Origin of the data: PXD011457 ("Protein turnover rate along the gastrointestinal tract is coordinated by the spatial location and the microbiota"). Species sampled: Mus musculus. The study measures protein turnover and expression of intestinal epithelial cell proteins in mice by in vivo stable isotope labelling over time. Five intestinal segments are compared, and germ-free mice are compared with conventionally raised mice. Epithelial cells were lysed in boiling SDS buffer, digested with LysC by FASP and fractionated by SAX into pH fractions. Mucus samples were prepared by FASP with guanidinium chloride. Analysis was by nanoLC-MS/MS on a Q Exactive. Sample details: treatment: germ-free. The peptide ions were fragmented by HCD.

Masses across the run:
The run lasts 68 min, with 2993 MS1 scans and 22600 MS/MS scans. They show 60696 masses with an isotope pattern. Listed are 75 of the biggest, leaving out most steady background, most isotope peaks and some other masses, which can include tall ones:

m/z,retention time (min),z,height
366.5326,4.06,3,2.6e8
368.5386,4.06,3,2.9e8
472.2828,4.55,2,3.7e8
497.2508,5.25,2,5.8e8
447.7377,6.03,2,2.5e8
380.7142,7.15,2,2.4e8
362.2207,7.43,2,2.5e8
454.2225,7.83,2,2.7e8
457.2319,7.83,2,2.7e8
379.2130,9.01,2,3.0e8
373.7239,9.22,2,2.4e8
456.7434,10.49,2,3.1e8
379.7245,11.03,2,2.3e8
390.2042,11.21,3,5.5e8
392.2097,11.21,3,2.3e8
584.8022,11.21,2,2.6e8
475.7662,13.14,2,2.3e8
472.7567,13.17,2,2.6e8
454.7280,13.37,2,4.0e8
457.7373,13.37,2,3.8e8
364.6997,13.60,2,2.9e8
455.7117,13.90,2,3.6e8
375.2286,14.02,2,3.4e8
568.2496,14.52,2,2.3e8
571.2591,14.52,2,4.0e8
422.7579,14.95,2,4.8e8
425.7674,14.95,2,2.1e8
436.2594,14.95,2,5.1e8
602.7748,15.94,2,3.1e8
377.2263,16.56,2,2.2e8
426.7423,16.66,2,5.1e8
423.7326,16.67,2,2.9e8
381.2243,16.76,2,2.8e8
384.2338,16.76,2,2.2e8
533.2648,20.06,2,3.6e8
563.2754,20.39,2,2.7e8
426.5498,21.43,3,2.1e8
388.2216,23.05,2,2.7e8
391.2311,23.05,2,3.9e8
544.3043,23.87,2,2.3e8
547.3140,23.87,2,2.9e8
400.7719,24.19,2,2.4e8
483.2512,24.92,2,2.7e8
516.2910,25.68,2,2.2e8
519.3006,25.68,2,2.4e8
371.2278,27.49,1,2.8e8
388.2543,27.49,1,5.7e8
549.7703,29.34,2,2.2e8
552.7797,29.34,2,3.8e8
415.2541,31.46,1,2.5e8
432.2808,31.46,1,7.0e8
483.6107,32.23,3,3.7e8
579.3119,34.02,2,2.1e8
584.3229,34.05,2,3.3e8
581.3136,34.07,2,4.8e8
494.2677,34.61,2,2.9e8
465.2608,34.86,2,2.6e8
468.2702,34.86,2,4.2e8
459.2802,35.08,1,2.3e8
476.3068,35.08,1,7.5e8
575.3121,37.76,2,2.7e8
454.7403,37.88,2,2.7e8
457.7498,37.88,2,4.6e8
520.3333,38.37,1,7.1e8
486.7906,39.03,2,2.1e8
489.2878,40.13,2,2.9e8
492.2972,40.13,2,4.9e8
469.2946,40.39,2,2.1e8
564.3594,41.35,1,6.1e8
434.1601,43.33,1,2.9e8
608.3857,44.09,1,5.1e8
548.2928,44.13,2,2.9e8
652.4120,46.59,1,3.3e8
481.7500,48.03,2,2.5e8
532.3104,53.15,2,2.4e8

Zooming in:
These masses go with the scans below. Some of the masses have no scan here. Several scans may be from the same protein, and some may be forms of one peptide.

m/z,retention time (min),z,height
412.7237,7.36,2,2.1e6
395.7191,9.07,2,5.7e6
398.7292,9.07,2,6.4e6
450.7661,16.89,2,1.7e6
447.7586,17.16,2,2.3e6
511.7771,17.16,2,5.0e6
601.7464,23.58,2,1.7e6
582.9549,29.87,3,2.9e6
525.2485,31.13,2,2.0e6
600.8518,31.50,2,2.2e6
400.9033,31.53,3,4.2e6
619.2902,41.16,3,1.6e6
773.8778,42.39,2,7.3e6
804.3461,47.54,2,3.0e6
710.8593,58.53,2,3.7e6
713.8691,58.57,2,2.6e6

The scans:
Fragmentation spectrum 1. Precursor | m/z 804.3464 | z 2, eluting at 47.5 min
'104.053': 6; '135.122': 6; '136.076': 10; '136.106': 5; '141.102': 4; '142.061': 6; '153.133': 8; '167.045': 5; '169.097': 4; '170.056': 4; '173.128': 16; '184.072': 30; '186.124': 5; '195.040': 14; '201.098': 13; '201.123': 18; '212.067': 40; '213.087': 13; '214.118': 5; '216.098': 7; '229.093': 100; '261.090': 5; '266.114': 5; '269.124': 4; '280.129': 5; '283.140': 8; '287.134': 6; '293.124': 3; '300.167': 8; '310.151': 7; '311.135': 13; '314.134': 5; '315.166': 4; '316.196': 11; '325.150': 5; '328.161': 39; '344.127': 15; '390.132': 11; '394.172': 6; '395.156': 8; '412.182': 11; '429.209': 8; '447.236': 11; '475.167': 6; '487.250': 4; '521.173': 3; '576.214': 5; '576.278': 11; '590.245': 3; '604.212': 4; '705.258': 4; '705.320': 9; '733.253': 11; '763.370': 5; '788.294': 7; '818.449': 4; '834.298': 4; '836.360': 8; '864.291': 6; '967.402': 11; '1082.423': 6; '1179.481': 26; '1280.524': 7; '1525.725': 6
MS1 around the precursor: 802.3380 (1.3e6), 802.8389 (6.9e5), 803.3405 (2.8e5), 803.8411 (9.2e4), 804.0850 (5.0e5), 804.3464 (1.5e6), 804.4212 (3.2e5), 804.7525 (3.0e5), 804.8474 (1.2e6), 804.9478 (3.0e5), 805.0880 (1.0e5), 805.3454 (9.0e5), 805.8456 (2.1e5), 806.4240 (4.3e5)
Candidate sequences:
#1 NNVTPDMMEEMYK[+6.0201] (confidence 99%)
Protein: Large ribosomal subunit protein uL18 (Rpl5, P47962)
Peak identities:
'104.053': 6 = immonium M; '135.122': 6 = y1-H2O; '136.076': 10 = immonium Y; '136.106': 5 = y1-NH3; '141.102': 4 = unknown; '142.061': 6 = unknown; '153.133': 8 = y1; '167.045': 5 = unknown; '169.097': 4 = unknown; '170.056': 4 = unknown; '173.128': 16 = internal VT-CO; '184.072': 30 = unknown; '186.124': 5 = internal NV-CO; '195.040': 14 = unknown; '201.098': 13 = a2; '201.123': 18 = internal VT; '212.067': 40 = b2-NH3; '213.087': 13 = internal PD; '214.118': 5 = internal NV; '216.098': 7 = unknown; '229.093': 100 = b2; '261.090': 5 = internal ME; '266.114': 5 = unknown; '269.124': 4 = unknown; '280.129': 5 = unknown; '283.140': 8 = unknown; '287.134': 6 = unknown; '293.124': 3 = unknown; '300.167': 8 = a3; '310.151': 7 = b3-H2O; '311.135': 13 = b3-NH3; '314.134': 5 = internal TPD; '315.166': 4 = internal NVT; '316.196': 11 = y2; '325.150': 5 = unknown; '328.161': 39 = b3; '344.127': 15 = internal PDM; '390.132': 11 = internal MEE; '394.172': 6 = unknown; '395.156': 8 = unknown; '412.182': 11 = b4-NH3; '429.209': 8 = b4; '447.236': 11 = y3; '475.167': 6 = internal PDMM; '487.250': 4 = unknown; '521.173': 3 = internal MMEE; '576.214': 5 = unknown; '576.278': 11 = y4; '590.245': 3 = y9++; '604.212': 4 = internal PDMME; '705.258': 4 = unknown; '705.320': 9 = y5; '733.253': 11 = internal PDMMEE; '763.370': 5 = unknown; '788.294': 7 = unknown; '818.449': 4 = unknown; '834.298': 4 = unknown; '836.360': 8 = y6; '864.291': 6 = unknown; '967.402': 11 = y7; '1082.423': 6 = y8; '1179.481': 26 = y9; '1280.524': 7 = y10; '1525.725': 6 = unknown

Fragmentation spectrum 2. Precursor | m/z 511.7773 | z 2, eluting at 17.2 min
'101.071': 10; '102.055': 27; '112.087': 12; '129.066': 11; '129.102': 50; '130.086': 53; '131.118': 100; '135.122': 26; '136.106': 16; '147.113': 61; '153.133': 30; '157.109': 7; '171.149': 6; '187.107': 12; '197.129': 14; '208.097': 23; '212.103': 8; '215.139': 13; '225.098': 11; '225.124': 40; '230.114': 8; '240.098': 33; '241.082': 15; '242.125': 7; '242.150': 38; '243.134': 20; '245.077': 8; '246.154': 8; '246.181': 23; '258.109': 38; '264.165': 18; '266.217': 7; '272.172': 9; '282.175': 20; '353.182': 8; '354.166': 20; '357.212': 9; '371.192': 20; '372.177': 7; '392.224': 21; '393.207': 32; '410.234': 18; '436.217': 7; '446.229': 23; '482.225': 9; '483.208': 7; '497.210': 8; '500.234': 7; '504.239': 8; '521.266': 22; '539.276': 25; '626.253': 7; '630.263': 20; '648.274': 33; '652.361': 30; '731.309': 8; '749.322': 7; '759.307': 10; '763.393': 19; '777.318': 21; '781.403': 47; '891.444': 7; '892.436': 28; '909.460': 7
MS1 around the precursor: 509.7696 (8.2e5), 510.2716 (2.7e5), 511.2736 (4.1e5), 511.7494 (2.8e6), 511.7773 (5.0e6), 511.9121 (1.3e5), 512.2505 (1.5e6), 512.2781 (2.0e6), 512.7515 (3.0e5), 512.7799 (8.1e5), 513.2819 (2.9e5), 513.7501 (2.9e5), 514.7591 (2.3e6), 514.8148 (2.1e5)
Candidate sequences:
#1 LQELEQEK[+6.0201] (confidence 99%)
Protein: LIM domain only 7 (Lmo7, A0AAQ4VMW3)
Peak identities:
'101.071': 10 = immonium Q; '102.055': 27 = immonium E; '112.087': 12 = unknown; '129.066': 11 = unknown; '129.102': 50 = unknown; '130.086': 53 = unknown; '131.118': 100 = unknown; '135.122': 26 = y1-H2O; '136.106': 16 = y1-NH3; '147.113': 61 = unknown; '153.133': 30 = y1; '157.109': 7 = unknown; '171.149': 6 = unknown; '187.107': 12 = unknown; '197.129': 14 = unknown; '208.097': 23 = unknown; '212.103': 8 = unknown; '215.139': 13 = unknown; '225.098': 11 = unknown; '225.124': 40 = b2-NH3; '230.114': 8 = unknown; '240.098': 33 = unknown; '241.082': 15 = unknown; '242.125': 7 = unknown; '242.150': 38 = b2; '243.134': 20 = unknown; '245.077': 8 = unknown; '246.154': 8 = unknown; '246.181': 23 = unknown; '258.109': 38 = unknown; '264.165': 18 = y2-H2O; '266.217': 7 = unknown; '272.172': 9 = unknown; '282.175': 20 = y2; '353.182': 8 = b3-H2O; '354.166': 20 = b3-NH3; '357.212': 9 = unknown; '371.192': 20 = b3; '372.177': 7 = internal ELE; '392.224': 21 = y3-H2O; '393.207': 32 = y3-NH3; '410.234': 18 = y3; '436.217': 7 = unknown; '446.229': 23 = y7-H2O++; '482.225': 9 = unknown; '483.208': 7 = unknown; '497.210': 8 = unknown; '500.234': 7 = internal QELE; '504.239': 8 = unknown; '521.266': 22 = y4-H2O; '539.276': 25 = y4; '626.253': 7 = unknown; '630.263': 20 = unknown; '648.274': 33 = unknown; '652.361': 30 = y5; '731.309': 8 = unknown; '749.322': 7 = unknown; '759.307': 10 = unknown; '763.393': 19 = y6-H2O; '777.318': 21 = unknown; '781.403': 47 = y6; '891.444': 7 = y7-H2O; '892.436': 28 = y7-NH3; '909.460': 7 = y7

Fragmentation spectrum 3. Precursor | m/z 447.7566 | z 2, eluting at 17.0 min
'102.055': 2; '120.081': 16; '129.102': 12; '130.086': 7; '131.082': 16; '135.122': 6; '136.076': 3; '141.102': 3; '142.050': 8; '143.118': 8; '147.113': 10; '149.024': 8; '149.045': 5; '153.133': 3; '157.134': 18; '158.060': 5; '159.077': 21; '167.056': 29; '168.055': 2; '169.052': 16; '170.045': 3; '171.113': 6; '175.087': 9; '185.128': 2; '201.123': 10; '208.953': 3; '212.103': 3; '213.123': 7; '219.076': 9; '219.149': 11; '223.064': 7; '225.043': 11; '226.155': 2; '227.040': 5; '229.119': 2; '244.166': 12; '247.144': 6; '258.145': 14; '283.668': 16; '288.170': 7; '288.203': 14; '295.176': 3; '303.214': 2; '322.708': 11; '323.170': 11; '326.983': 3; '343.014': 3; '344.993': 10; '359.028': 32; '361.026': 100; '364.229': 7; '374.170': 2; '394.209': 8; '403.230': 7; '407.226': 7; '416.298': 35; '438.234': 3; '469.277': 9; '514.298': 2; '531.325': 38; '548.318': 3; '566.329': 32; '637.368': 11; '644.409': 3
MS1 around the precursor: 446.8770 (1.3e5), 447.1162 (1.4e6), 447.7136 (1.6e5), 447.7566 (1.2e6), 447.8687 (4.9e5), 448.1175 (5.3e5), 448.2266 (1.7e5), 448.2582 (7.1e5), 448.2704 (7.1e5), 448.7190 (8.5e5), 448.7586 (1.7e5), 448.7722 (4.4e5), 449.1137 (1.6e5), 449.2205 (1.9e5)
Candidate sequences:
#1 SAVAPPGAPK (confidence 99%)
Protein: Eukaryotic peptide chain release factor GTP-binding subunit ERF3A (Gspt1, Q8R050)
Peak identities:
'102.055': 2 = unknown; '120.081': 16 = unknown; '129.102': 12 = y1-H2O; '130.086': 7 = y1-NH3; '131.082': 16 = a2; '135.122': 6 = unknown; '136.076': 3 = unknown; '141.102': 3 = unknown; '142.050': 8 = unknown; '143.118': 8 = unknown; '147.113': 10 = y1; '149.024': 8 = unknown; '149.045': 5 = unknown; '153.133': 3 = unknown; '157.134': 18 = unknown; '158.060': 5 = unknown; '159.077': 21 = b2; '167.056': 29 = unknown; '168.055': 2 = unknown; '169.052': 16 = unknown; '170.045': 3 = unknown; '171.113': 6 = unknown; '175.087': 9 = unknown; '185.128': 2 = unknown; '201.123': 10 = unknown; '208.953': 3 = unknown; '212.103': 3 = unknown; '213.123': 7 = unknown; '219.076': 9 = unknown; '219.149': 11 = unknown; '223.064': 7 = unknown; '225.043': 11 = unknown; '226.155': 2 = y2-H2O; '227.040': 5 = unknown; '229.119': 2 = unknown; '244.166': 12 = y2; '247.144': 6 = unknown; '258.145': 14 = b3; '283.668': 16 = y6++; '288.170': 7 = unknown; '288.203': 14 = unknown; '295.176': 3 = unknown; '303.214': 2 = unknown; '322.708': 11 = unknown; '323.170': 11 = internal APPG; '326.983': 3 = unknown; '343.014': 3 = unknown; '344.993': 10 = unknown; '359.028': 32 = unknown; '361.026': 100 = unknown; '364.229': 7 = unknown; '374.170': 2 = unknown; '394.209': 8 = unknown; '403.230': 7 = unknown; '407.226': 7 = unknown; '416.298': 35 = unknown; '438.234': 3 = unknown; '469.277': 9 = y5; '514.298': 2 = unknown; '531.325': 38 = unknown; '548.318': 3 = unknown; '566.329': 32 = y6; '637.368': 11 = y7; '644.409': 3 = unknown

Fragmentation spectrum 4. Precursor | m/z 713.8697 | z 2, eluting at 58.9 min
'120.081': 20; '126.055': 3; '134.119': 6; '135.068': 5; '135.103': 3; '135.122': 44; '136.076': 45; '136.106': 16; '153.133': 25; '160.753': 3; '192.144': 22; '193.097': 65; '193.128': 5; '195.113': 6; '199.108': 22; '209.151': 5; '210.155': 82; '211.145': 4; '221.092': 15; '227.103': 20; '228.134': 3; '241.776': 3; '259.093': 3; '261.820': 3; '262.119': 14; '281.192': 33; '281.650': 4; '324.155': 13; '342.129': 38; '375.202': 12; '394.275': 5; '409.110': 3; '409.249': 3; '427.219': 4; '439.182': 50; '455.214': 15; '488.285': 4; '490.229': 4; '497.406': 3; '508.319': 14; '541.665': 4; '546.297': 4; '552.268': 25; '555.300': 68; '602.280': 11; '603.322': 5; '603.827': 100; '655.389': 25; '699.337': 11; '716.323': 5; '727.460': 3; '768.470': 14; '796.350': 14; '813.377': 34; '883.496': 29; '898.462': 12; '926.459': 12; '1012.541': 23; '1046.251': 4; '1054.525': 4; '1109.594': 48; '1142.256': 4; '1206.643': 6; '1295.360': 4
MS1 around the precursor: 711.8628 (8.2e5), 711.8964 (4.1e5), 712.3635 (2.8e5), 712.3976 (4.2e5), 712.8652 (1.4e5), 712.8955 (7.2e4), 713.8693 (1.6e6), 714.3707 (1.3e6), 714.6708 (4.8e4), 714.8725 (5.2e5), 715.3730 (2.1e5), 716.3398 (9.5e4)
Candidate sequences:
#1 GYPPEDIFNLAGK[+6.0201] (confidence 99%)
Protein: N-acetylneuraminate-9-phosphate synthase (Nans, Q99J77)
Peak identities:
'120.081': 20 = immonium F; '126.055': 3 = unknown; '134.119': 6 = unknown; '135.068': 5 = unknown; '135.103': 3 = unknown; '135.122': 44 = y1-H2O; '136.076': 45 = immonium Y; '136.106': 16 = y1-NH3; '153.133': 25 = y1; '160.753': 3 = unknown; '192.144': 22 = y2-H2O; '193.097': 65 = a2; '193.128': 5 = y2-NH3; '195.113': 6 = internal PP; '199.108': 22 = internal PE-CO; '209.151': 5 = unknown; '210.155': 82 = y2; '211.145': 4 = unknown; '221.092': 15 = b2; '227.103': 20 = internal PE; '228.134': 3 = internal NL; '241.776': 3 = unknown; '259.093': 3 = unknown; '261.820': 3 = unknown; '262.119': 14 = internal FN; '281.192': 33 = y3; '281.650': 4 = unknown; '324.155': 13 = internal PPE; '342.129': 38 = internal PED; '375.202': 12 = internal IFN; '394.275': 5 = y4; '409.110': 3 = unknown; '409.249': 3 = unknown; '427.219': 4 = unknown; '439.182': 50 = internal PPED; '455.214': 15 = internal PEDI; '488.285': 4 = internal IFNL; '490.229': 4 = internal DIFN; '497.406': 3 = unknown; '508.319': 14 = y5; '541.665': 4 = unknown; '546.297': 4 = y10-H2O++; '552.268': 25 = internal PPEDI; '555.300': 68 = y10++; '602.280': 11 = internal PEDIF; '603.322': 5 = unknown; '603.827': 100 = y11++; '655.389': 25 = y6; '699.337': 11 = internal PPEDIF; '716.323': 5 = internal PEDIFN; '727.460': 3 = unknown; '768.470': 14 = y7; '796.350': 14 = unknown; '813.377': 34 = unknown; '883.496': 29 = y8; '898.462': 12 = unknown; '926.459': 12 = unknown; '1012.541': 23 = y9; '1046.251': 4 = unknown; '1054.525': 4 = unknown; '1109.594': 48 = y10; '1142.256': 4 = unknown; '1206.643': 6 = y11; '1295.360': 4 = unknown

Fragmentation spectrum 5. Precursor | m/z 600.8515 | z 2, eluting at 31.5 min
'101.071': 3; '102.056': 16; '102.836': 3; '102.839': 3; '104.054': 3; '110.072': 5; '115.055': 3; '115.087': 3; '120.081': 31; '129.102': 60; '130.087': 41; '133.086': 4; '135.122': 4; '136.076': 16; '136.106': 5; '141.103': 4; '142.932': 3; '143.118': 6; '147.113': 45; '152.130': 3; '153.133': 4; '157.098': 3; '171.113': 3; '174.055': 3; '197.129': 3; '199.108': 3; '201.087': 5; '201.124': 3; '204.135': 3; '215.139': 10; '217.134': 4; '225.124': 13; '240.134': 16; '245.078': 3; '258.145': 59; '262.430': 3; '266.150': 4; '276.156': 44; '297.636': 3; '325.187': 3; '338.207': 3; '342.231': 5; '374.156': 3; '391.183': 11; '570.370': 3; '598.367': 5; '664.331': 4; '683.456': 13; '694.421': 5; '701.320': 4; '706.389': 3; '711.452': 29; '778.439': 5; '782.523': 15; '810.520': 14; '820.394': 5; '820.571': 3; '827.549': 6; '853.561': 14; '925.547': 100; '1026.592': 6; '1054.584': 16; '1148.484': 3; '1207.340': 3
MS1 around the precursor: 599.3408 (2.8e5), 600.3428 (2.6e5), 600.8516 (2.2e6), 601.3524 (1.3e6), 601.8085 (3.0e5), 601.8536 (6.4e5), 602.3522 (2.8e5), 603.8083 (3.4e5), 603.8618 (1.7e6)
Candidate sequences:
#1 LGIRSALVDEK (confidence 99%)
Protein: Glutaredoxin-related protein 5, mitochondrial (Glrx5, Q80Y14)
Peak identities:
'101.071': 3 = unknown; '102.056': 16 = immonium E; '102.836': 3 = unknown; '102.839': 3 = unknown; '104.054': 3 = unknown; '110.072': 5 = unknown; '115.055': 3 = unknown; '115.087': 3 = unknown; '120.081': 31 = unknown; '129.102': 60 = y1-H2O; '130.087': 41 = y1-NH3; '133.086': 4 = unknown; '135.122': 4 = unknown; '136.076': 16 = unknown; '136.106': 5 = unknown; '141.103': 4 = unknown; '142.932': 3 = unknown; '143.118': 6 = a2; '147.113': 45 = y1; '152.130': 3 = unknown; '153.133': 4 = unknown; '157.098': 3 = unknown; '171.113': 3 = b2; '174.055': 3 = unknown; '197.129': 3 = unknown; '199.108': 3 = unknown; '201.087': 5 = unknown; '201.124': 3 = unknown; '204.135': 3 = unknown; '215.139': 10 = unknown; '217.134': 4 = unknown; '225.124': 13 = unknown; '240.134': 16 = unknown; '245.078': 3 = internal DE; '258.145': 59 = y2-H2O; '262.430': 3 = unknown; '266.150': 4 = unknown; '276.156': 44 = y2; '297.636': 3 = unknown; '325.187': 3 = unknown; '338.207': 3 = unknown; '342.231': 5 = unknown; '374.156': 3 = y3-NH3; '391.183': 11 = y3; '570.370': 3 = a6; '598.367': 5 = b6; '664.331': 4 = unknown; '683.456': 13 = a7; '694.421': 5 = b7-NH3; '701.320': 4 = unknown; '706.389': 3 = unknown; '711.452': 29 = b7; '778.439': 5 = unknown; '782.523': 15 = a8; '810.520': 14 = b8; '820.394': 5 = unknown; '820.571': 3 = unknown; '827.549': 6 = unknown; '853.561': 14 = unknown; '925.547': 100 = b9; '1026.592': 6 = a10; '1054.584': 16 = b10; '1148.484': 3 = unknown; '1207.340': 3 = unknown

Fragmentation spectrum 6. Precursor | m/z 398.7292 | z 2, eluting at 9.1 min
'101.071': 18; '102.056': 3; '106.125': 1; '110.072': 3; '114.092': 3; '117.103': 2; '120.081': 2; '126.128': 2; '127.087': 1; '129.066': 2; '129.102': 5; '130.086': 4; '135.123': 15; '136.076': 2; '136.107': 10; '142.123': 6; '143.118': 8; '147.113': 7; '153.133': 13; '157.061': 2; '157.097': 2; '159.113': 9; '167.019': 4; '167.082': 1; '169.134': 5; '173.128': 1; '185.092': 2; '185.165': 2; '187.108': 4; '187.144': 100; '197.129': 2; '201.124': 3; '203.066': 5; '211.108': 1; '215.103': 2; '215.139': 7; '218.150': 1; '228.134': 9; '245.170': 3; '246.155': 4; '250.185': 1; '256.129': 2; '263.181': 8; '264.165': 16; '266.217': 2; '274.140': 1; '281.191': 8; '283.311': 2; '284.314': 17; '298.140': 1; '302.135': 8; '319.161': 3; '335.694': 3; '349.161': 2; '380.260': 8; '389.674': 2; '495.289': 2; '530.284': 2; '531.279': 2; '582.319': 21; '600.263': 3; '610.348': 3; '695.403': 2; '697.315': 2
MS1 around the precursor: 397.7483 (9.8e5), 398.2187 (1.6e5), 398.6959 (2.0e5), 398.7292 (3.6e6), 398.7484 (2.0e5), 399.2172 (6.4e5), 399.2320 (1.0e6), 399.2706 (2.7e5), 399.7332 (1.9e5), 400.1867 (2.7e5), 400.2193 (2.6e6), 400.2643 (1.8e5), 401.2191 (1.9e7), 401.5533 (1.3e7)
Candidate sequences:
#1 TLSDVQK[+6.0201] (confidence 99%)
Protein: Choline transporter-like protein (Slc44a1, A2AMH5)
Peak identities:
'101.071': 18 = immonium Q; '102.056': 3 = unknown; '106.125': 1 = unknown; '110.072': 3 = unknown; '114.092': 3 = unknown; '117.103': 2 = unknown; '120.081': 2 = unknown; '126.128': 2 = unknown; '127.087': 1 = unknown; '129.066': 2 = unknown; '129.102': 5 = unknown; '130.086': 4 = unknown; '135.123': 15 = y1-H2O; '136.076': 2 = unknown; '136.107': 10 = y1-NH3; '142.123': 6 = unknown; '143.118': 8 = unknown; '147.113': 7 = unknown; '153.133': 13 = y1; '157.061': 2 = unknown; '157.097': 2 = unknown; '159.113': 9 = unknown; '167.019': 4 = unknown; '167.082': 1 = unknown; '169.134': 5 = unknown; '173.128': 1 = internal LS-CO; '185.092': 2 = unknown; '185.165': 2 = unknown; '187.108': 4 = internal DV-CO; '187.144': 100 = a2; '197.129': 2 = b2-H2O; '201.124': 3 = internal LS; '203.066': 5 = internal SD; '211.108': 1 = unknown; '215.103': 2 = internal DV; '215.139': 7 = b2; '218.150': 1 = unknown; '228.134': 9 = internal VQ; '245.170': 3 = unknown; '246.155': 4 = unknown; '250.185': 1 = unknown; '256.129': 2 = unknown; '263.181': 8 = y2-H2O; '264.165': 16 = y2-NH3; '266.217': 2 = unknown; '274.140': 1 = unknown; '281.191': 8 = y2; '283.311': 2 = unknown; '284.314': 17 = unknown; '298.140': 1 = unknown; '302.135': 8 = internal SDV; '319.161': 3 = unknown; '335.694': 3 = unknown; '349.161': 2 = unknown; '380.260': 8 = y3; '389.674': 2 = unknown; '495.289': 2 = y4; '530.284': 2 = unknown; '531.279': 2 = unknown; '582.319': 21 = y5; '600.263': 3 = unknown; '610.348': 3 = unknown; '695.403': 2 = y6; '697.315': 2 = unknown

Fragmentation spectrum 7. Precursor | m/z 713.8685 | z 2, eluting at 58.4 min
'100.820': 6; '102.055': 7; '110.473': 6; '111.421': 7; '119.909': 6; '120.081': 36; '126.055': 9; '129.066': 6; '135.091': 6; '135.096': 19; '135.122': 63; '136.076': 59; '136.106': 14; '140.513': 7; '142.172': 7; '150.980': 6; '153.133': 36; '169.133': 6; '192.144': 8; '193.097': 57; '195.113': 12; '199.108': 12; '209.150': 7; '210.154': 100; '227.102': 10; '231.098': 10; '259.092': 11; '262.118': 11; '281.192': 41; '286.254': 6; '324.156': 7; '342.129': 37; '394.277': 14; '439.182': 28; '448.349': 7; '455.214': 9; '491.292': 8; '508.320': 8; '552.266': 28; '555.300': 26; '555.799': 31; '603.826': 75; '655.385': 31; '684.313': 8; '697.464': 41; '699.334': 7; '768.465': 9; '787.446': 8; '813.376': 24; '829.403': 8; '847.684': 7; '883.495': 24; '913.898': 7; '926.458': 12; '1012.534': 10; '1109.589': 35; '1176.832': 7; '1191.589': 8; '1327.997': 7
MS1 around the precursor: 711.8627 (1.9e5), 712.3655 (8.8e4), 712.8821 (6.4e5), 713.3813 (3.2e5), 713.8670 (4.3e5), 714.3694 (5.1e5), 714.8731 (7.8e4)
The same precursor as scan 4. The peaks in common include that scan's y5, y6, y7, y8, y9, y10, y10++ and y11++.
Candidate sequences:
#1 GYPPEDIFNLAGK[+6.0201] (confidence 99%)
Protein: N-acetylneuraminate-9-phosphate synthase (Nans, Q99J77)
Peak identities:
'100.820': 6 = unknown; '102.055': 7 = immonium E; '110.473': 6 = unknown; '111.421': 7 = unknown; '119.909': 6 = unknown; '120.081': 36 = immonium F; '126.055': 9 = unknown; '129.066': 6 = internal AG; '135.091': 6 = unknown; '135.096': 19 = unknown; '135.122': 63 = y1-H2O; '136.076': 59 = immonium Y; '136.106': 14 = y1-NH3; '140.513': 7 = unknown; '142.172': 7 = unknown; '150.980': 6 = unknown; '153.133': 36 = y1; '169.133': 6 = unknown; '192.144': 8 = y2-H2O; '193.097': 57 = a2; '195.113': 12 = internal PP; '199.108': 12 = internal PE-CO; '209.150': 7 = unknown; '210.154': 100 = y2; '227.102': 10 = internal PE; '231.098': 10 = unknown; '259.092': 11 = unknown; '262.118': 11 = internal FN; '281.192': 41 = y3; '286.254': 6 = unknown; '324.156': 7 = internal PPE; '342.129': 37 = internal PED; '394.277': 14 = y4; '439.182': 28 = internal PPED; '448.349': 7 = unknown; '455.214': 9 = internal PEDI; '491.292': 8 = y5-NH3; '508.320': 8 = y5; '552.266': 28 = internal PPEDI; '555.300': 26 = y10++; '555.799': 31 = y10++ 13C; '603.826': 75 = y11++; '655.385': 31 = y6; '684.313': 8 = unknown; '697.464': 41 = unknown; '699.334': 7 = internal PPEDIF; '768.465': 9 = y7; '787.446': 8 = unknown; '813.376': 24 = unknown; '829.403': 8 = unknown; '847.684': 7 = unknown; '883.495': 24 = y8; '913.898': 7 = unknown; '926.458': 12 = unknown; '1012.534': 10 = y9; '1109.589': 35 = y10; '1176.832': 7 = unknown; '1191.589': 8 = unknown; '1327.997': 7 = unknown

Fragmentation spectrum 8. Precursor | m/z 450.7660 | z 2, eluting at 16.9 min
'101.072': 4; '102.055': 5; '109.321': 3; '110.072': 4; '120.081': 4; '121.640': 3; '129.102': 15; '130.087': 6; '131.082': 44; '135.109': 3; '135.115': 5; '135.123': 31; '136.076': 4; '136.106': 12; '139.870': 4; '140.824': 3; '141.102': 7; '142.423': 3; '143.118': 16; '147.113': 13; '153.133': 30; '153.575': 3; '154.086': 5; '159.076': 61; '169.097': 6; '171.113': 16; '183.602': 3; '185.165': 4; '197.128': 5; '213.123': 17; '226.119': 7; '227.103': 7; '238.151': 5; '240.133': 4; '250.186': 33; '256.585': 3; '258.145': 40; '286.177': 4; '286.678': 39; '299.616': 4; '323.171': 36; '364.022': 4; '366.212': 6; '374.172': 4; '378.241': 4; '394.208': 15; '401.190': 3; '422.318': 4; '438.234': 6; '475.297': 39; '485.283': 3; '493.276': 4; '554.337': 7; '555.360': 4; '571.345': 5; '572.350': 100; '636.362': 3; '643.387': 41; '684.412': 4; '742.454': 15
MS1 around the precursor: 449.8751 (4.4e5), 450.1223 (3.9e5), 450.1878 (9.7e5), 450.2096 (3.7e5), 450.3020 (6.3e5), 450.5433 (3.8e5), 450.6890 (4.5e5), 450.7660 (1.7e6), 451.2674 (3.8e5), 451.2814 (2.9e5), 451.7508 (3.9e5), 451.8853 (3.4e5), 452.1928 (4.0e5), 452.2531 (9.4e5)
Compared with scan 3, the neutral mass is about 6.02 Da heavier. Shared peaks include that scan's b2 and b3. Moved by the same mass, divided by the ion's charge: that scan's y1 to 153.133, y2 to 250.186, y5 to 475.297, y6 to 572.350, y6++ to 286.678.
Candidate sequences:
#1 SAVAPPGAPK[+6.0201] (confidence 99%)
Protein: Eukaryotic peptide chain release factor GTP-binding subunit ERF3A (Gspt1, Q8R050)
Peak identities:
'101.072': 4 = unknown; '102.055': 5 = unknown; '109.321': 3 = unknown; '110.072': 4 = unknown; '120.081': 4 = unknown; '121.640': 3 = unknown; '129.102': 15 = unknown; '130.087': 6 = unknown; '131.082': 44 = a2; '135.109': 3 = unknown; '135.115': 5 = unknown; '135.123': 31 = y1-H2O; '136.076': 4 = unknown; '136.106': 12 = y1-NH3; '139.870': 4 = unknown; '140.824': 3 = unknown; '141.102': 7 = internal AP-CO; '142.423': 3 = unknown; '143.118': 16 = internal AV-CO; '147.113': 13 = unknown; '153.133': 30 = y1; '153.575': 3 = unknown; '154.086': 5 = unknown; '159.076': 61 = b2; '169.097': 6 = internal AP; '171.113': 16 = internal AV; '183.602': 3 = unknown; '185.165': 4 = unknown; '197.128': 5 = unknown; '213.123': 17 = unknown; '226.119': 7 = internal PGA; '227.103': 7 = unknown; '238.151': 5 = y5++; '240.133': 4 = b3-H2O; '250.186': 33 = y2; '256.585': 3 = unknown; '258.145': 40 = b3; '286.177': 4 = unknown; '286.678': 39 = y6++; '299.616': 4 = unknown; '323.171': 36 = internal APPG; '364.022': 4 = unknown; '366.212': 6 = unknown; '374.172': 4 = unknown; '378.241': 4 = y4; '394.208': 15 = unknown; '401.190': 3 = unknown; '422.318': 4 = unknown; '438.234': 6 = unknown; '475.297': 39 = y5; '485.283': 3 = unknown; '493.276': 4 = unknown; '554.337': 7 = unknown; '555.360': 4 = unknown; '571.345': 5 = unknown; '572.350': 100 = y6; '636.362': 3 = unknown; '643.387': 41 = y7; '684.412': 4 = unknown; '742.454': 15 = y8

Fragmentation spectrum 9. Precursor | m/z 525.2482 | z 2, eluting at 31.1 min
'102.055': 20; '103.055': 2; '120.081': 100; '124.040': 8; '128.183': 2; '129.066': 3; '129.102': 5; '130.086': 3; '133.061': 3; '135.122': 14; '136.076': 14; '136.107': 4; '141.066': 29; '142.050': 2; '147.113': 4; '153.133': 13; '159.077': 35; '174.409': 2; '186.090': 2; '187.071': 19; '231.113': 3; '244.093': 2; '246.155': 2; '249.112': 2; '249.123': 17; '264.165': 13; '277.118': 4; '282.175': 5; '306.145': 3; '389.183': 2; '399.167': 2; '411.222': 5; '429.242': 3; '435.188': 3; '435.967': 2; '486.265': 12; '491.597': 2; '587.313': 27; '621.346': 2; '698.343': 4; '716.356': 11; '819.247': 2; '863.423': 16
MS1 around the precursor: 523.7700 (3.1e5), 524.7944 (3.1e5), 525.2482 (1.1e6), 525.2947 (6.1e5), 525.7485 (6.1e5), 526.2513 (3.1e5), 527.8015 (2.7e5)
Candidate sequences:
#1 GEFETGFEK[+6.0201] (confidence 99%)
Protein: Eukaryotic peptide chain release factor GTP-binding subunit ERF3A (Gspt1, Q8R050) (or a close relative)
Peak identities:
'102.055': 20 = immonium E; '103.055': 2 = unknown; '120.081': 100 = immonium F; '124.040': 8 = unknown; '128.183': 2 = unknown; '129.066': 3 = unknown; '129.102': 5 = unknown; '130.086': 3 = unknown; '133.061': 3 = unknown; '135.122': 14 = y1-H2O; '136.076': 14 = unknown; '136.107': 4 = y1-NH3; '141.066': 29 = unknown; '142.050': 2 = unknown; '147.113': 4 = unknown; '153.133': 13 = y1; '159.077': 35 = a2; '174.409': 2 = unknown; '186.090': 2 = unknown; '187.071': 19 = b2; '231.113': 3 = unknown; '244.093': 2 = unknown; '246.155': 2 = unknown; '249.112': 2 = unknown; '249.123': 17 = internal EF-CO; '264.165': 13 = y2-H2O; '277.118': 4 = internal EF; '282.175': 5 = y2; '306.145': 3 = a3; '389.183': 2 = unknown; '399.167': 2 = unknown; '411.222': 5 = unknown; '429.242': 3 = y3; '435.188': 3 = internal FETG; '435.967': 2 = unknown; '486.265': 12 = y4; '491.597': 2 = unknown; '587.313': 27 = y5; '621.346': 2 = unknown; '698.343': 4 = y6-H2O; '716.356': 11 = y6; '819.247': 2 = unknown; '863.423': 16 = y7

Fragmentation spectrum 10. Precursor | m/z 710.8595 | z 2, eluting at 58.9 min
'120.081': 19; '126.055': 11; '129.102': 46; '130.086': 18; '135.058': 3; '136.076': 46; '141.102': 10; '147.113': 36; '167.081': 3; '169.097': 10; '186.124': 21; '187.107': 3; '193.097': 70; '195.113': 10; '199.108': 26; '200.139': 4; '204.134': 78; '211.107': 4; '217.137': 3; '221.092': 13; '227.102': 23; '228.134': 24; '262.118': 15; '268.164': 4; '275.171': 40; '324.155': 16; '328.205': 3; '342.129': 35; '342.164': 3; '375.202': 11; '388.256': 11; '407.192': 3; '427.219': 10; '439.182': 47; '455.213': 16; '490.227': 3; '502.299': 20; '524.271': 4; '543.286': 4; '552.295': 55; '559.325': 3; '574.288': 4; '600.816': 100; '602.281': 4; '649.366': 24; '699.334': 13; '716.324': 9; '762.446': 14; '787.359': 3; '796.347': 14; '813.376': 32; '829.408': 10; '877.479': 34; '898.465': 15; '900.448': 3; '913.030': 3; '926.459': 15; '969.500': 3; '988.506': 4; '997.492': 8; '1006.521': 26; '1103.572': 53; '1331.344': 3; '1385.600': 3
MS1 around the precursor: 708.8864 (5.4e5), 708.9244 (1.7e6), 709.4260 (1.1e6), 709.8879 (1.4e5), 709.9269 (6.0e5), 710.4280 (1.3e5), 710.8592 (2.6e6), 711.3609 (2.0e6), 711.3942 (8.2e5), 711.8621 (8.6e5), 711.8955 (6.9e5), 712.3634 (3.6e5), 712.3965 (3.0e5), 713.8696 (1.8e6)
Relative to scan 7, the neutral mass is about 6.02 Da lighter. Shifted by that mass: scan 7's y1 to 147.113, y2 to 204.134, y3 to 275.171, y4 to 388.256, y5 to 502.299.
Candidate sequences:
#1 GYPPEDIFNLAGK (confidence 99%)
Protein: N-acetylneuraminate-9-phosphate synthase (Nans, Q99J77)
Peak identities:
'120.081': 19 = immonium F; '126.055': 11 = unknown; '129.102': 46 = y1-H2O; '130.086': 18 = y1-NH3; '135.058': 3 = unknown; '136.076': 46 = immonium Y; '141.102': 10 = unknown; '147.113': 36 = y1; '167.081': 3 = unknown; '169.097': 10 = unknown; '186.124': 21 = y2-H2O; '187.107': 3 = y2-NH3; '193.097': 70 = a2; '195.113': 10 = internal PP; '199.108': 26 = internal PE-CO; '200.139': 4 = internal NL-CO; '204.134': 78 = y2; '211.107': 4 = unknown; '217.137': 3 = unknown; '221.092': 13 = b2; '227.102': 23 = internal PE; '228.134': 24 = internal NL; '262.118': 15 = internal FN; '268.164': 4 = unknown; '275.171': 40 = y3; '324.155': 16 = internal PPE; '328.205': 3 = unknown; '342.129': 35 = internal PED; '342.164': 3 = unknown; '375.202': 11 = internal IFN; '388.256': 11 = y4; '407.192': 3 = unknown; '427.219': 10 = unknown; '439.182': 47 = internal PPED; '455.213': 16 = internal PEDI; '490.227': 3 = internal DIFN; '502.299': 20 = y5; '524.271': 4 = unknown; '543.286': 4 = y10-H2O++; '552.295': 55 = y10++; '559.325': 3 = unknown; '574.288': 4 = unknown; '600.816': 100 = y11++; '602.281': 4 = internal PEDIF; '649.366': 24 = y6; '699.334': 13 = internal PPEDIF; '716.324': 9 = internal PEDIFN; '762.446': 14 = y7; '787.359': 3 = unknown; '796.347': 14 = unknown; '813.376': 32 = unknown; '829.408': 10 = unknown; '877.479': 34 = y8; '898.465': 15 = unknown; '900.448': 3 = unknown; '913.030': 3 = unknown; '926.459': 15 = unknown; '969.500': 3 = unknown; '988.506': 4 = y9-H2O; '997.492': 8 = unknown; '1006.521': 26 = y9; '1103.572': 53 = y10; '1331.344': 3 = unknown; '1385.600': 3 = unknown

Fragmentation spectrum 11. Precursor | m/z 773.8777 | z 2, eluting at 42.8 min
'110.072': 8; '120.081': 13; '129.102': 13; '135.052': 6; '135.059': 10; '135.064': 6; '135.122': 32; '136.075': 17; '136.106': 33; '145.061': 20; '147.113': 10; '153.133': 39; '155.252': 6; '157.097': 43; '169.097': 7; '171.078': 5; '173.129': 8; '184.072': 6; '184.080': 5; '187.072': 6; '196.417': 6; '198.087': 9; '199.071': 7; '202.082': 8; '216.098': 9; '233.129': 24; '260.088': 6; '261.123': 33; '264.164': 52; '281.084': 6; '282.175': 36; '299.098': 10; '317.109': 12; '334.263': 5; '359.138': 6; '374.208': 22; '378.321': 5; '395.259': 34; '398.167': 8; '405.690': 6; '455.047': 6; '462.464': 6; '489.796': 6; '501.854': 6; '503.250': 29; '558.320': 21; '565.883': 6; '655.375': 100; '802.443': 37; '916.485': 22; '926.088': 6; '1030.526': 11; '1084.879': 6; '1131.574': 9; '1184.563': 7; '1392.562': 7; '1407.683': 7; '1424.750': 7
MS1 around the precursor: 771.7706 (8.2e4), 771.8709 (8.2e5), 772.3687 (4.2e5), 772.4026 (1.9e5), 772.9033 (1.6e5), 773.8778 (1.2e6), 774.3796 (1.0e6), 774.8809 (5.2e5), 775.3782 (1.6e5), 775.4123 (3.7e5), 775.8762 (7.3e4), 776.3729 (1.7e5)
Candidate sequences:
#1 VGSGDTNNFPYLEK[+6.0201] (confidence 99%)
Protein: N-acetylneuraminate-9-phosphate synthase (Nans, Q99J77)
Peak identities:
'110.072': 8 = unknown; '120.081': 13 = immonium F; '129.102': 13 = a2; '135.052': 6 = unknown; '135.059': 10 = unknown; '135.064': 6 = unknown; '135.122': 32 = y1-H2O; '136.075': 17 = immonium Y; '136.106': 33 = y1-NH3; '145.061': 20 = internal GS; '147.113': 10 = unknown; '153.133': 39 = y1; '155.252': 6 = unknown; '157.097': 43 = b2; '169.097': 7 = unknown; '171.078': 5 = unknown; '173.129': 8 = unknown; '184.072': 6 = internal GSG-H2O; '184.080': 5 = unknown; '187.072': 6 = unknown; '196.417': 6 = unknown; '198.087': 9 = internal TN-H2O; '199.071': 7 = unknown; '202.082': 8 = internal GSG; '216.098': 9 = internal TN; '233.129': 24 = internal PY-CO; '260.088': 6 = internal SGD; '261.123': 33 = internal PY; '264.164': 52 = y2-H2O; '281.084': 6 = unknown; '282.175': 36 = y2; '299.098': 10 = unknown; '317.109': 12 = internal GSGD; '334.263': 5 = unknown; '359.138': 6 = unknown; '374.208': 22 = internal PYL; '378.321': 5 = unknown; '395.259': 34 = y3; '398.167': 8 = b5-H2O; '405.690': 6 = unknown; '455.047': 6 = unknown; '462.464': 6 = unknown; '489.796': 6 = unknown; '501.854': 6 = unknown; '503.250': 29 = internal PYLE; '558.320': 21 = y4; '565.883': 6 = unknown; '655.375': 100 = y5; '802.443': 37 = y6; '916.485': 22 = y7; '926.088': 6 = unknown; '1030.526': 11 = y8; '1084.879': 6 = unknown; '1131.574': 9 = y9; '1184.563': 7 = unknown; '1392.562': 7 = unknown; '1407.683': 7 = unknown; '1424.750': 7 = unknown

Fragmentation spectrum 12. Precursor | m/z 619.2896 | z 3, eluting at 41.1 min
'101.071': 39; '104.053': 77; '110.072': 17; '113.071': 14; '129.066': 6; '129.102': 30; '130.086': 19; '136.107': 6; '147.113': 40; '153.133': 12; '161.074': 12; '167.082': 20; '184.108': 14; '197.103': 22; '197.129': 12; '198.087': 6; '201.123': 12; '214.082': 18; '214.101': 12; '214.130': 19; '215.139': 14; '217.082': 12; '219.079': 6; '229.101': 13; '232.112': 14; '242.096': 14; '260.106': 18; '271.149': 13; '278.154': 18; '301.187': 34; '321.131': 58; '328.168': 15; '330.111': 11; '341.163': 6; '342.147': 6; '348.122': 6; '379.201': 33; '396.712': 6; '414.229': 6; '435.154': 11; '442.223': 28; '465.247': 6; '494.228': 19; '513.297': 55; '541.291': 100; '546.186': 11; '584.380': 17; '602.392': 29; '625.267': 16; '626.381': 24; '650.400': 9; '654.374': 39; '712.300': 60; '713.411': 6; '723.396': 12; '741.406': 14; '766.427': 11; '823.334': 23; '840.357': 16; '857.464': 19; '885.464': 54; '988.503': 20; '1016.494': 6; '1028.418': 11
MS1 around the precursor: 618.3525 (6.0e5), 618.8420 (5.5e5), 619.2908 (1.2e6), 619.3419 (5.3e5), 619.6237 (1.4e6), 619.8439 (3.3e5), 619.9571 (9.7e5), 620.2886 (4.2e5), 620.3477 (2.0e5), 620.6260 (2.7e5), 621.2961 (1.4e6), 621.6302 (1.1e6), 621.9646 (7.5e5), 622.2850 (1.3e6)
Candidate sequences:
#1 GRPMVISSGMQSMDTMK (confidence 99%)
Protein: N-acetylneuraminate-9-phosphate synthase (Nans, Q99J77)
Peak identities:
'101.071': 39 = immonium Q; '104.053': 77 = immonium M; '110.072': 17 = unknown; '113.071': 14 = unknown; '129.066': 6 = unknown; '129.102': 30 = y1-H2O; '130.086': 19 = y1-NH3; '136.107': 6 = unknown; '147.113': 40 = y1; '153.133': 12 = unknown; '161.074': 12 = unknown; '167.082': 20 = unknown; '184.108': 14 = unknown; '197.103': 22 = b2-NH3; '197.129': 12 = unknown; '198.087': 6 = unknown; '201.123': 12 = internal IS; '214.082': 18 = unknown; '214.101': 12 = unknown; '214.130': 19 = b2; '215.139': 14 = unknown; '217.082': 12 = internal DT; '219.079': 6 = internal SM; '229.101': 13 = internal PM; '232.112': 14 = internal MQ-CO; '242.096': 14 = unknown; '260.106': 18 = internal MQ; '271.149': 13 = b5++; '278.154': 18 = y2; '301.187': 34 = unknown; '321.131': 58 = unknown; '328.168': 15 = internal PMV; '330.111': 11 = internal MDT-H2O; '341.163': 6 = unknown; '342.147': 6 = unknown; '348.122': 6 = internal MDT; '379.201': 33 = y3; '396.712': 6 = unknown; '414.229': 6 = a4; '435.154': 11 = internal SMDT; '442.223': 28 = b4; '465.247': 6 = unknown; '494.228': 19 = y4; '513.297': 55 = a5; '541.291': 100 = b5; '546.186': 11 = unknown; '584.380': 17 = unknown; '602.392': 29 = unknown; '625.267': 16 = y5; '626.381': 24 = a6; '650.400': 9 = unknown; '654.374': 39 = b6; '712.300': 60 = y6; '713.411': 6 = a7; '723.396': 12 = b7-H2O; '741.406': 14 = b7; '766.427': 11 = unknown; '823.334': 23 = y7-NH3; '840.357': 16 = y7; '857.464': 19 = a9; '885.464': 54 = b9; '988.503': 20 = a10; '1016.494': 6 = b10; '1028.418': 11 = y9

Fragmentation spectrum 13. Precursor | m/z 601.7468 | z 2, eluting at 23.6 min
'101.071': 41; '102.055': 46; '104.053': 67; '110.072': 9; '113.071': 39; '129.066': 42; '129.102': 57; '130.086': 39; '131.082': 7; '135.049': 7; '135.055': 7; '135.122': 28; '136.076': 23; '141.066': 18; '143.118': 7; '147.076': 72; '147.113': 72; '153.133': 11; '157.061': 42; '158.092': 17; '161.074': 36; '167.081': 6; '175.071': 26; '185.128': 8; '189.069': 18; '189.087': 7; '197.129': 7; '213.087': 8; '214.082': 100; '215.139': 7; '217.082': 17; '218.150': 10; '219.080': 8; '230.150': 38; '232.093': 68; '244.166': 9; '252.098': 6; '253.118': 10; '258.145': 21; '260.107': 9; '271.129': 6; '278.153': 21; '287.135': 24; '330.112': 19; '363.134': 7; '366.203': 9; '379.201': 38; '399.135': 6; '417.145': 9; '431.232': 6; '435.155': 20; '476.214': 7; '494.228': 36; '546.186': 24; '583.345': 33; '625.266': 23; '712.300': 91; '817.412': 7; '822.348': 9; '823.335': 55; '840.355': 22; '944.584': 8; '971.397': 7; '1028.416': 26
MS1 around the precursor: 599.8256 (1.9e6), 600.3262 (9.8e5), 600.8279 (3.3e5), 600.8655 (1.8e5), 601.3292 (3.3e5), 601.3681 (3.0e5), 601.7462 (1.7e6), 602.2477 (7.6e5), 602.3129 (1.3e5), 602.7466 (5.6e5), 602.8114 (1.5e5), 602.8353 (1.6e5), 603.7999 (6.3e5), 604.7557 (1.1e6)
Relative to scan 12, the neutral mass is about 653.37 Da lighter. Recurring here: that scan's y1, y2, y3, y4, y5, y6, y7 and y9. Moved by the same mass: scan 12's b9 to 232.093 (b3 here), b10 to 363.134 (b4 here).
Candidate sequences:
#1 SSGMQSMDTMK (confidence 99%)
Protein: N-acetylneuraminate-9-phosphate synthase (Nans, Q99J77)
Peak identities:
'101.071': 41 = immonium Q; '102.055': 46 = unknown; '104.053': 67 = immonium M; '110.072': 9 = unknown; '113.071': 39 = unknown; '129.066': 42 = unknown; '129.102': 57 = y1-H2O; '130.086': 39 = y1-NH3; '131.082': 7 = unknown; '135.049': 7 = unknown; '135.055': 7 = unknown; '135.122': 28 = unknown; '136.076': 23 = unknown; '141.066': 18 = unknown; '143.118': 7 = unknown; '147.076': 72 = a2; '147.113': 72 = y1; '153.133': 11 = unknown; '157.061': 42 = b2-H2O; '158.092': 17 = unknown; '161.074': 36 = internal GM-CO; '167.081': 6 = unknown; '175.071': 26 = b2; '185.128': 8 = unknown; '189.069': 18 = internal GM; '189.087': 7 = internal DT-CO; '197.129': 7 = unknown; '213.087': 8 = unknown; '214.082': 100 = b3-H2O; '215.139': 7 = unknown; '217.082': 17 = internal DT; '218.150': 10 = unknown; '219.080': 8 = internal SM; '230.150': 38 = unknown; '232.093': 68 = b3; '244.166': 9 = unknown; '252.098': 6 = unknown; '253.118': 10 = unknown; '258.145': 21 = unknown; '260.107': 9 = internal MQ; '271.129': 6 = unknown; '278.153': 21 = y2; '287.135': 24 = unknown; '330.112': 19 = unknown; '363.134': 7 = b4; '366.203': 9 = unknown; '379.201': 38 = y3; '399.135': 6 = unknown; '417.145': 9 = unknown; '431.232': 6 = unknown; '435.155': 20 = internal SMDT; '476.214': 7 = y4-H2O; '494.228': 36 = y4; '546.186': 24 = unknown; '583.345': 33 = unknown; '625.266': 23 = y5; '712.300': 91 = y6; '817.412': 7 = unknown; '822.348': 9 = y7-H2O; '823.335': 55 = y7-NH3; '840.355': 22 = y7; '944.584': 8 = unknown; '971.397': 7 = y8; '1028.416': 26 = y9

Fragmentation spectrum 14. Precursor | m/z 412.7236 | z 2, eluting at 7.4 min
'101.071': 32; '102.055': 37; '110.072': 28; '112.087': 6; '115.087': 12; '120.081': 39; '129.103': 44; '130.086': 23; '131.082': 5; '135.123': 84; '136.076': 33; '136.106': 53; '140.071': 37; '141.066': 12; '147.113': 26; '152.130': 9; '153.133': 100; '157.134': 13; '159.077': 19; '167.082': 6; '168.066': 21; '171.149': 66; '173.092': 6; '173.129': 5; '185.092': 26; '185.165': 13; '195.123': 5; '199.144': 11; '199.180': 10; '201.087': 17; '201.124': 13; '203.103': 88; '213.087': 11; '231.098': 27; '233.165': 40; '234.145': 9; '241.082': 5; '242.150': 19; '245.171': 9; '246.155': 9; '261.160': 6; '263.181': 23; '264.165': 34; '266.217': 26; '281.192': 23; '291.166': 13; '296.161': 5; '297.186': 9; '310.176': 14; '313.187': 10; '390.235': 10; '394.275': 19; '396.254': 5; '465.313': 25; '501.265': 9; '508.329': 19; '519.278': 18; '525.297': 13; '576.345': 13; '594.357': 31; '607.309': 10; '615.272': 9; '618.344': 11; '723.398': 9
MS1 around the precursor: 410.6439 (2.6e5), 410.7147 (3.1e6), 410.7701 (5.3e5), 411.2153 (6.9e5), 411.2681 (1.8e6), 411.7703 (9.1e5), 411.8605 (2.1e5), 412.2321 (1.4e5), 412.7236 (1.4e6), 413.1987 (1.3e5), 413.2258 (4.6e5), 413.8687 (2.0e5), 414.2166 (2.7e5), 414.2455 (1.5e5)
Candidate sequences:
#1 TEEALQK[+6.0201] (confidence 90%)
Protein: F-actin-uncapping protein LRRC16A (Carmil1, Q6EDY6)
Peak identities:
'101.071': 32 = immonium Q; '102.055': 37 = immonium E; '110.072': 28 = unknown; '112.087': 6 = unknown; '115.087': 12 = unknown; '120.081': 39 = unknown; '129.103': 44 = unknown; '130.086': 23 = unknown; '131.082': 5 = unknown; '135.123': 84 = y1-H2O; '136.076': 33 = unknown; '136.106': 53 = y1-NH3; '140.071': 37 = unknown; '141.066': 12 = unknown; '147.113': 26 = unknown; '152.130': 9 = unknown; '153.133': 100 = y1; '157.134': 13 = unknown; '159.077': 19 = unknown; '167.082': 6 = unknown; '168.066': 21 = unknown; '171.149': 66 = unknown; '173.092': 6 = unknown; '173.129': 5 = unknown; '185.092': 26 = unknown; '185.165': 13 = unknown; '195.123': 5 = unknown; '199.144': 11 = unknown; '199.180': 10 = unknown; '201.087': 17 = unknown; '201.124': 13 = unknown; '203.103': 88 = a2; '213.087': 11 = b2-H2O; '231.098': 27 = b2; '233.165': 40 = unknown; '234.145': 9 = unknown; '241.082': 5 = unknown; '242.150': 19 = unknown; '245.171': 9 = unknown; '246.155': 9 = unknown; '261.160': 6 = unknown; '263.181': 23 = y2-H2O; '264.165': 34 = y2-NH3; '266.217': 26 = unknown; '281.192': 23 = y2; '291.166': 13 = unknown; '296.161': 5 = unknown; '297.186': 9 = unknown; '310.176': 14 = unknown; '313.187': 10 = internal ALQ; '390.235': 10 = unknown; '394.275': 19 = y3; '396.254': 5 = unknown; '465.313': 25 = y4; '501.265': 9 = unknown; '508.329': 19 = unknown; '519.278': 18 = unknown; '525.297': 13 = unknown; '576.345': 13 = y5-H2O; '594.357': 31 = y5; '607.309': 10 = unknown; '615.272': 9 = unknown; '618.344': 11 = unknown; '723.398': 9 = y6

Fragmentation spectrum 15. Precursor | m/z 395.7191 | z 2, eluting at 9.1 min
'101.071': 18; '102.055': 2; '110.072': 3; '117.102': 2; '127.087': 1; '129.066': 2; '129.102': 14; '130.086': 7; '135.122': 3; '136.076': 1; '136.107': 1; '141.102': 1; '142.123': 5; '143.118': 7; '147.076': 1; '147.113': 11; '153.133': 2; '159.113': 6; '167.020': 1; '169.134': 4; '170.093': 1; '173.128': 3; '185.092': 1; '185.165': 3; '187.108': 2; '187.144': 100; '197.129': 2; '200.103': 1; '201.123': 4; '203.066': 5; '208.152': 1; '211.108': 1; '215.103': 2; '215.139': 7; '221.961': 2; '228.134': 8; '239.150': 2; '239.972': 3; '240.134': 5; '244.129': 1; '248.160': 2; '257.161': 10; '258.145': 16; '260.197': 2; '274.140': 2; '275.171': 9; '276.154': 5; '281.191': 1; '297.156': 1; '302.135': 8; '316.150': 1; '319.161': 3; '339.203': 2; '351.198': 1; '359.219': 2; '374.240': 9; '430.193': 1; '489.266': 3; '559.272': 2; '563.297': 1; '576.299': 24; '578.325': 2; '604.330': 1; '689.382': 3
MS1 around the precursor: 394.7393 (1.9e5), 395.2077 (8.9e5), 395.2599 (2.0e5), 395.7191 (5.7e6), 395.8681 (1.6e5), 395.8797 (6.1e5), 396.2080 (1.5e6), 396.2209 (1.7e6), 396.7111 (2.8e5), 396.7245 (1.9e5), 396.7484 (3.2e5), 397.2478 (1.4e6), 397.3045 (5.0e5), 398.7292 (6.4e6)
Relative to scan 6, the neutral mass is about 6.02 Da lighter. Recurring here: scan 6's b2. Shifted by that mass: that scan's y1 to 147.113, y2 to 275.171, y3 to 374.240, y4 to 489.266, y5 to 576.299.
Candidate sequences:
#1 TLSDVQK (confidence 99%)
Protein: Choline transporter-like protein (Slc44a1, A2AMH5)
Peak identities:
'101.071': 18 = immonium Q; '102.055': 2 = unknown; '110.072': 3 = unknown; '117.102': 2 = unknown; '127.087': 1 = unknown; '129.066': 2 = unknown; '129.102': 14 = y1-H2O; '130.086': 7 = y1-NH3; '135.122': 3 = unknown; '136.076': 1 = unknown; '136.107': 1 = unknown; '141.102': 1 = unknown; '142.123': 5 = unknown; '143.118': 7 = unknown; '147.076': 1 = unknown; '147.113': 11 = y1; '153.133': 2 = unknown; '159.113': 6 = unknown; '167.020': 1 = unknown; '169.134': 4 = unknown; '170.093': 1 = unknown; '173.128': 3 = internal LS-CO; '185.092': 1 = unknown; '185.165': 3 = unknown; '187.108': 2 = internal DV-CO; '187.144': 100 = a2; '197.129': 2 = b2-H2O; '200.103': 1 = unknown; '201.123': 4 = internal LS; '203.066': 5 = internal SD; '208.152': 1 = unknown; '211.108': 1 = unknown; '215.103': 2 = internal DV; '215.139': 7 = b2; '221.961': 2 = unknown; '228.134': 8 = internal VQ; '239.150': 2 = unknown; '239.972': 3 = unknown; '240.134': 5 = unknown; '244.129': 1 = unknown; '248.160': 2 = unknown; '257.161': 10 = y2-H2O; '258.145': 16 = y2-NH3; '260.197': 2 = unknown; '274.140': 2 = unknown; '275.171': 9 = y2; '276.154': 5 = unknown; '281.191': 1 = unknown; '297.156': 1 = unknown; '302.135': 8 = internal SDV; '316.150': 1 = internal LSD; '319.161': 3 = unknown; '339.203': 2 = unknown; '351.198': 1 = unknown; '359.219': 2 = unknown; '374.240': 9 = y3; '430.193': 1 = internal SDVQ; '489.266': 3 = y4; '559.272': 2 = y5-NH3; '563.297': 1 = unknown; '576.299': 24 = y5; '578.325': 2 = unknown; '604.330': 1 = unknown; '689.382': 3 = y6

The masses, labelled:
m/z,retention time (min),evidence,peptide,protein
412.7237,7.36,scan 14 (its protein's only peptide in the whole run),TEEALQK[+6.0201],Carmil1 (rests on one peptide)
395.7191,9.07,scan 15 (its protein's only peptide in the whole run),TLSDVQK,Slc44a1 (rests on one peptide)
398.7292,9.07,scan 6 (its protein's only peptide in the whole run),TLSDVQK[+6.0201],Slc44a1 (rests on one peptide)
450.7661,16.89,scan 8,SAVAPPGAPK[+6.0201],Gspt1
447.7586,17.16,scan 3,SAVAPPGAPK,Gspt1
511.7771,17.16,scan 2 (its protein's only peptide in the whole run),LQELEQEK[+6.0201],Lmo7 (rests on one peptide)
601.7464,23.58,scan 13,SSGMQSMDTMK,Nans
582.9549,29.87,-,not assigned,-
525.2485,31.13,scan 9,GEFETGFEK[+6.0201],Gspt1 (or a close relative)
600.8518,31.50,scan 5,LGIRSALVDEK,Glrx5
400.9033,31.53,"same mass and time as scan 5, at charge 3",LGIRSALVDEK,Glrx5
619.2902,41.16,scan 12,GRPMVISSGMQSMDTMK,Nans
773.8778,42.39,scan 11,VGSGDTNNFPYLEK[+6.0201],Nans
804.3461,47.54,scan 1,NNVTPDMMEEMYK[+6.0201],Rpl5
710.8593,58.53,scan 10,GYPPEDIFNLAGK,Nans
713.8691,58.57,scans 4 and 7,GYPPEDIFNLAGK[+6.0201],Nans

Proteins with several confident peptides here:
- Scans 3, 8 and 9: 2 peptides of Eukaryotic peptide chain release factor GTP-binding subunit ERF3A (Gspt1, Q8R050). These scans cover residues 199-208 and 325-333 of its 636 residues. 1 of the peptides could also come from a close relative.
- Scans 4, 7, 10, 11, 12 and 13: 4 peptides of N-acetylneuraminate-9-phosphate synthase (Nans, Q99J77). These scans cover residues 132-145, 150-166 and 321-333 of its 359 residues.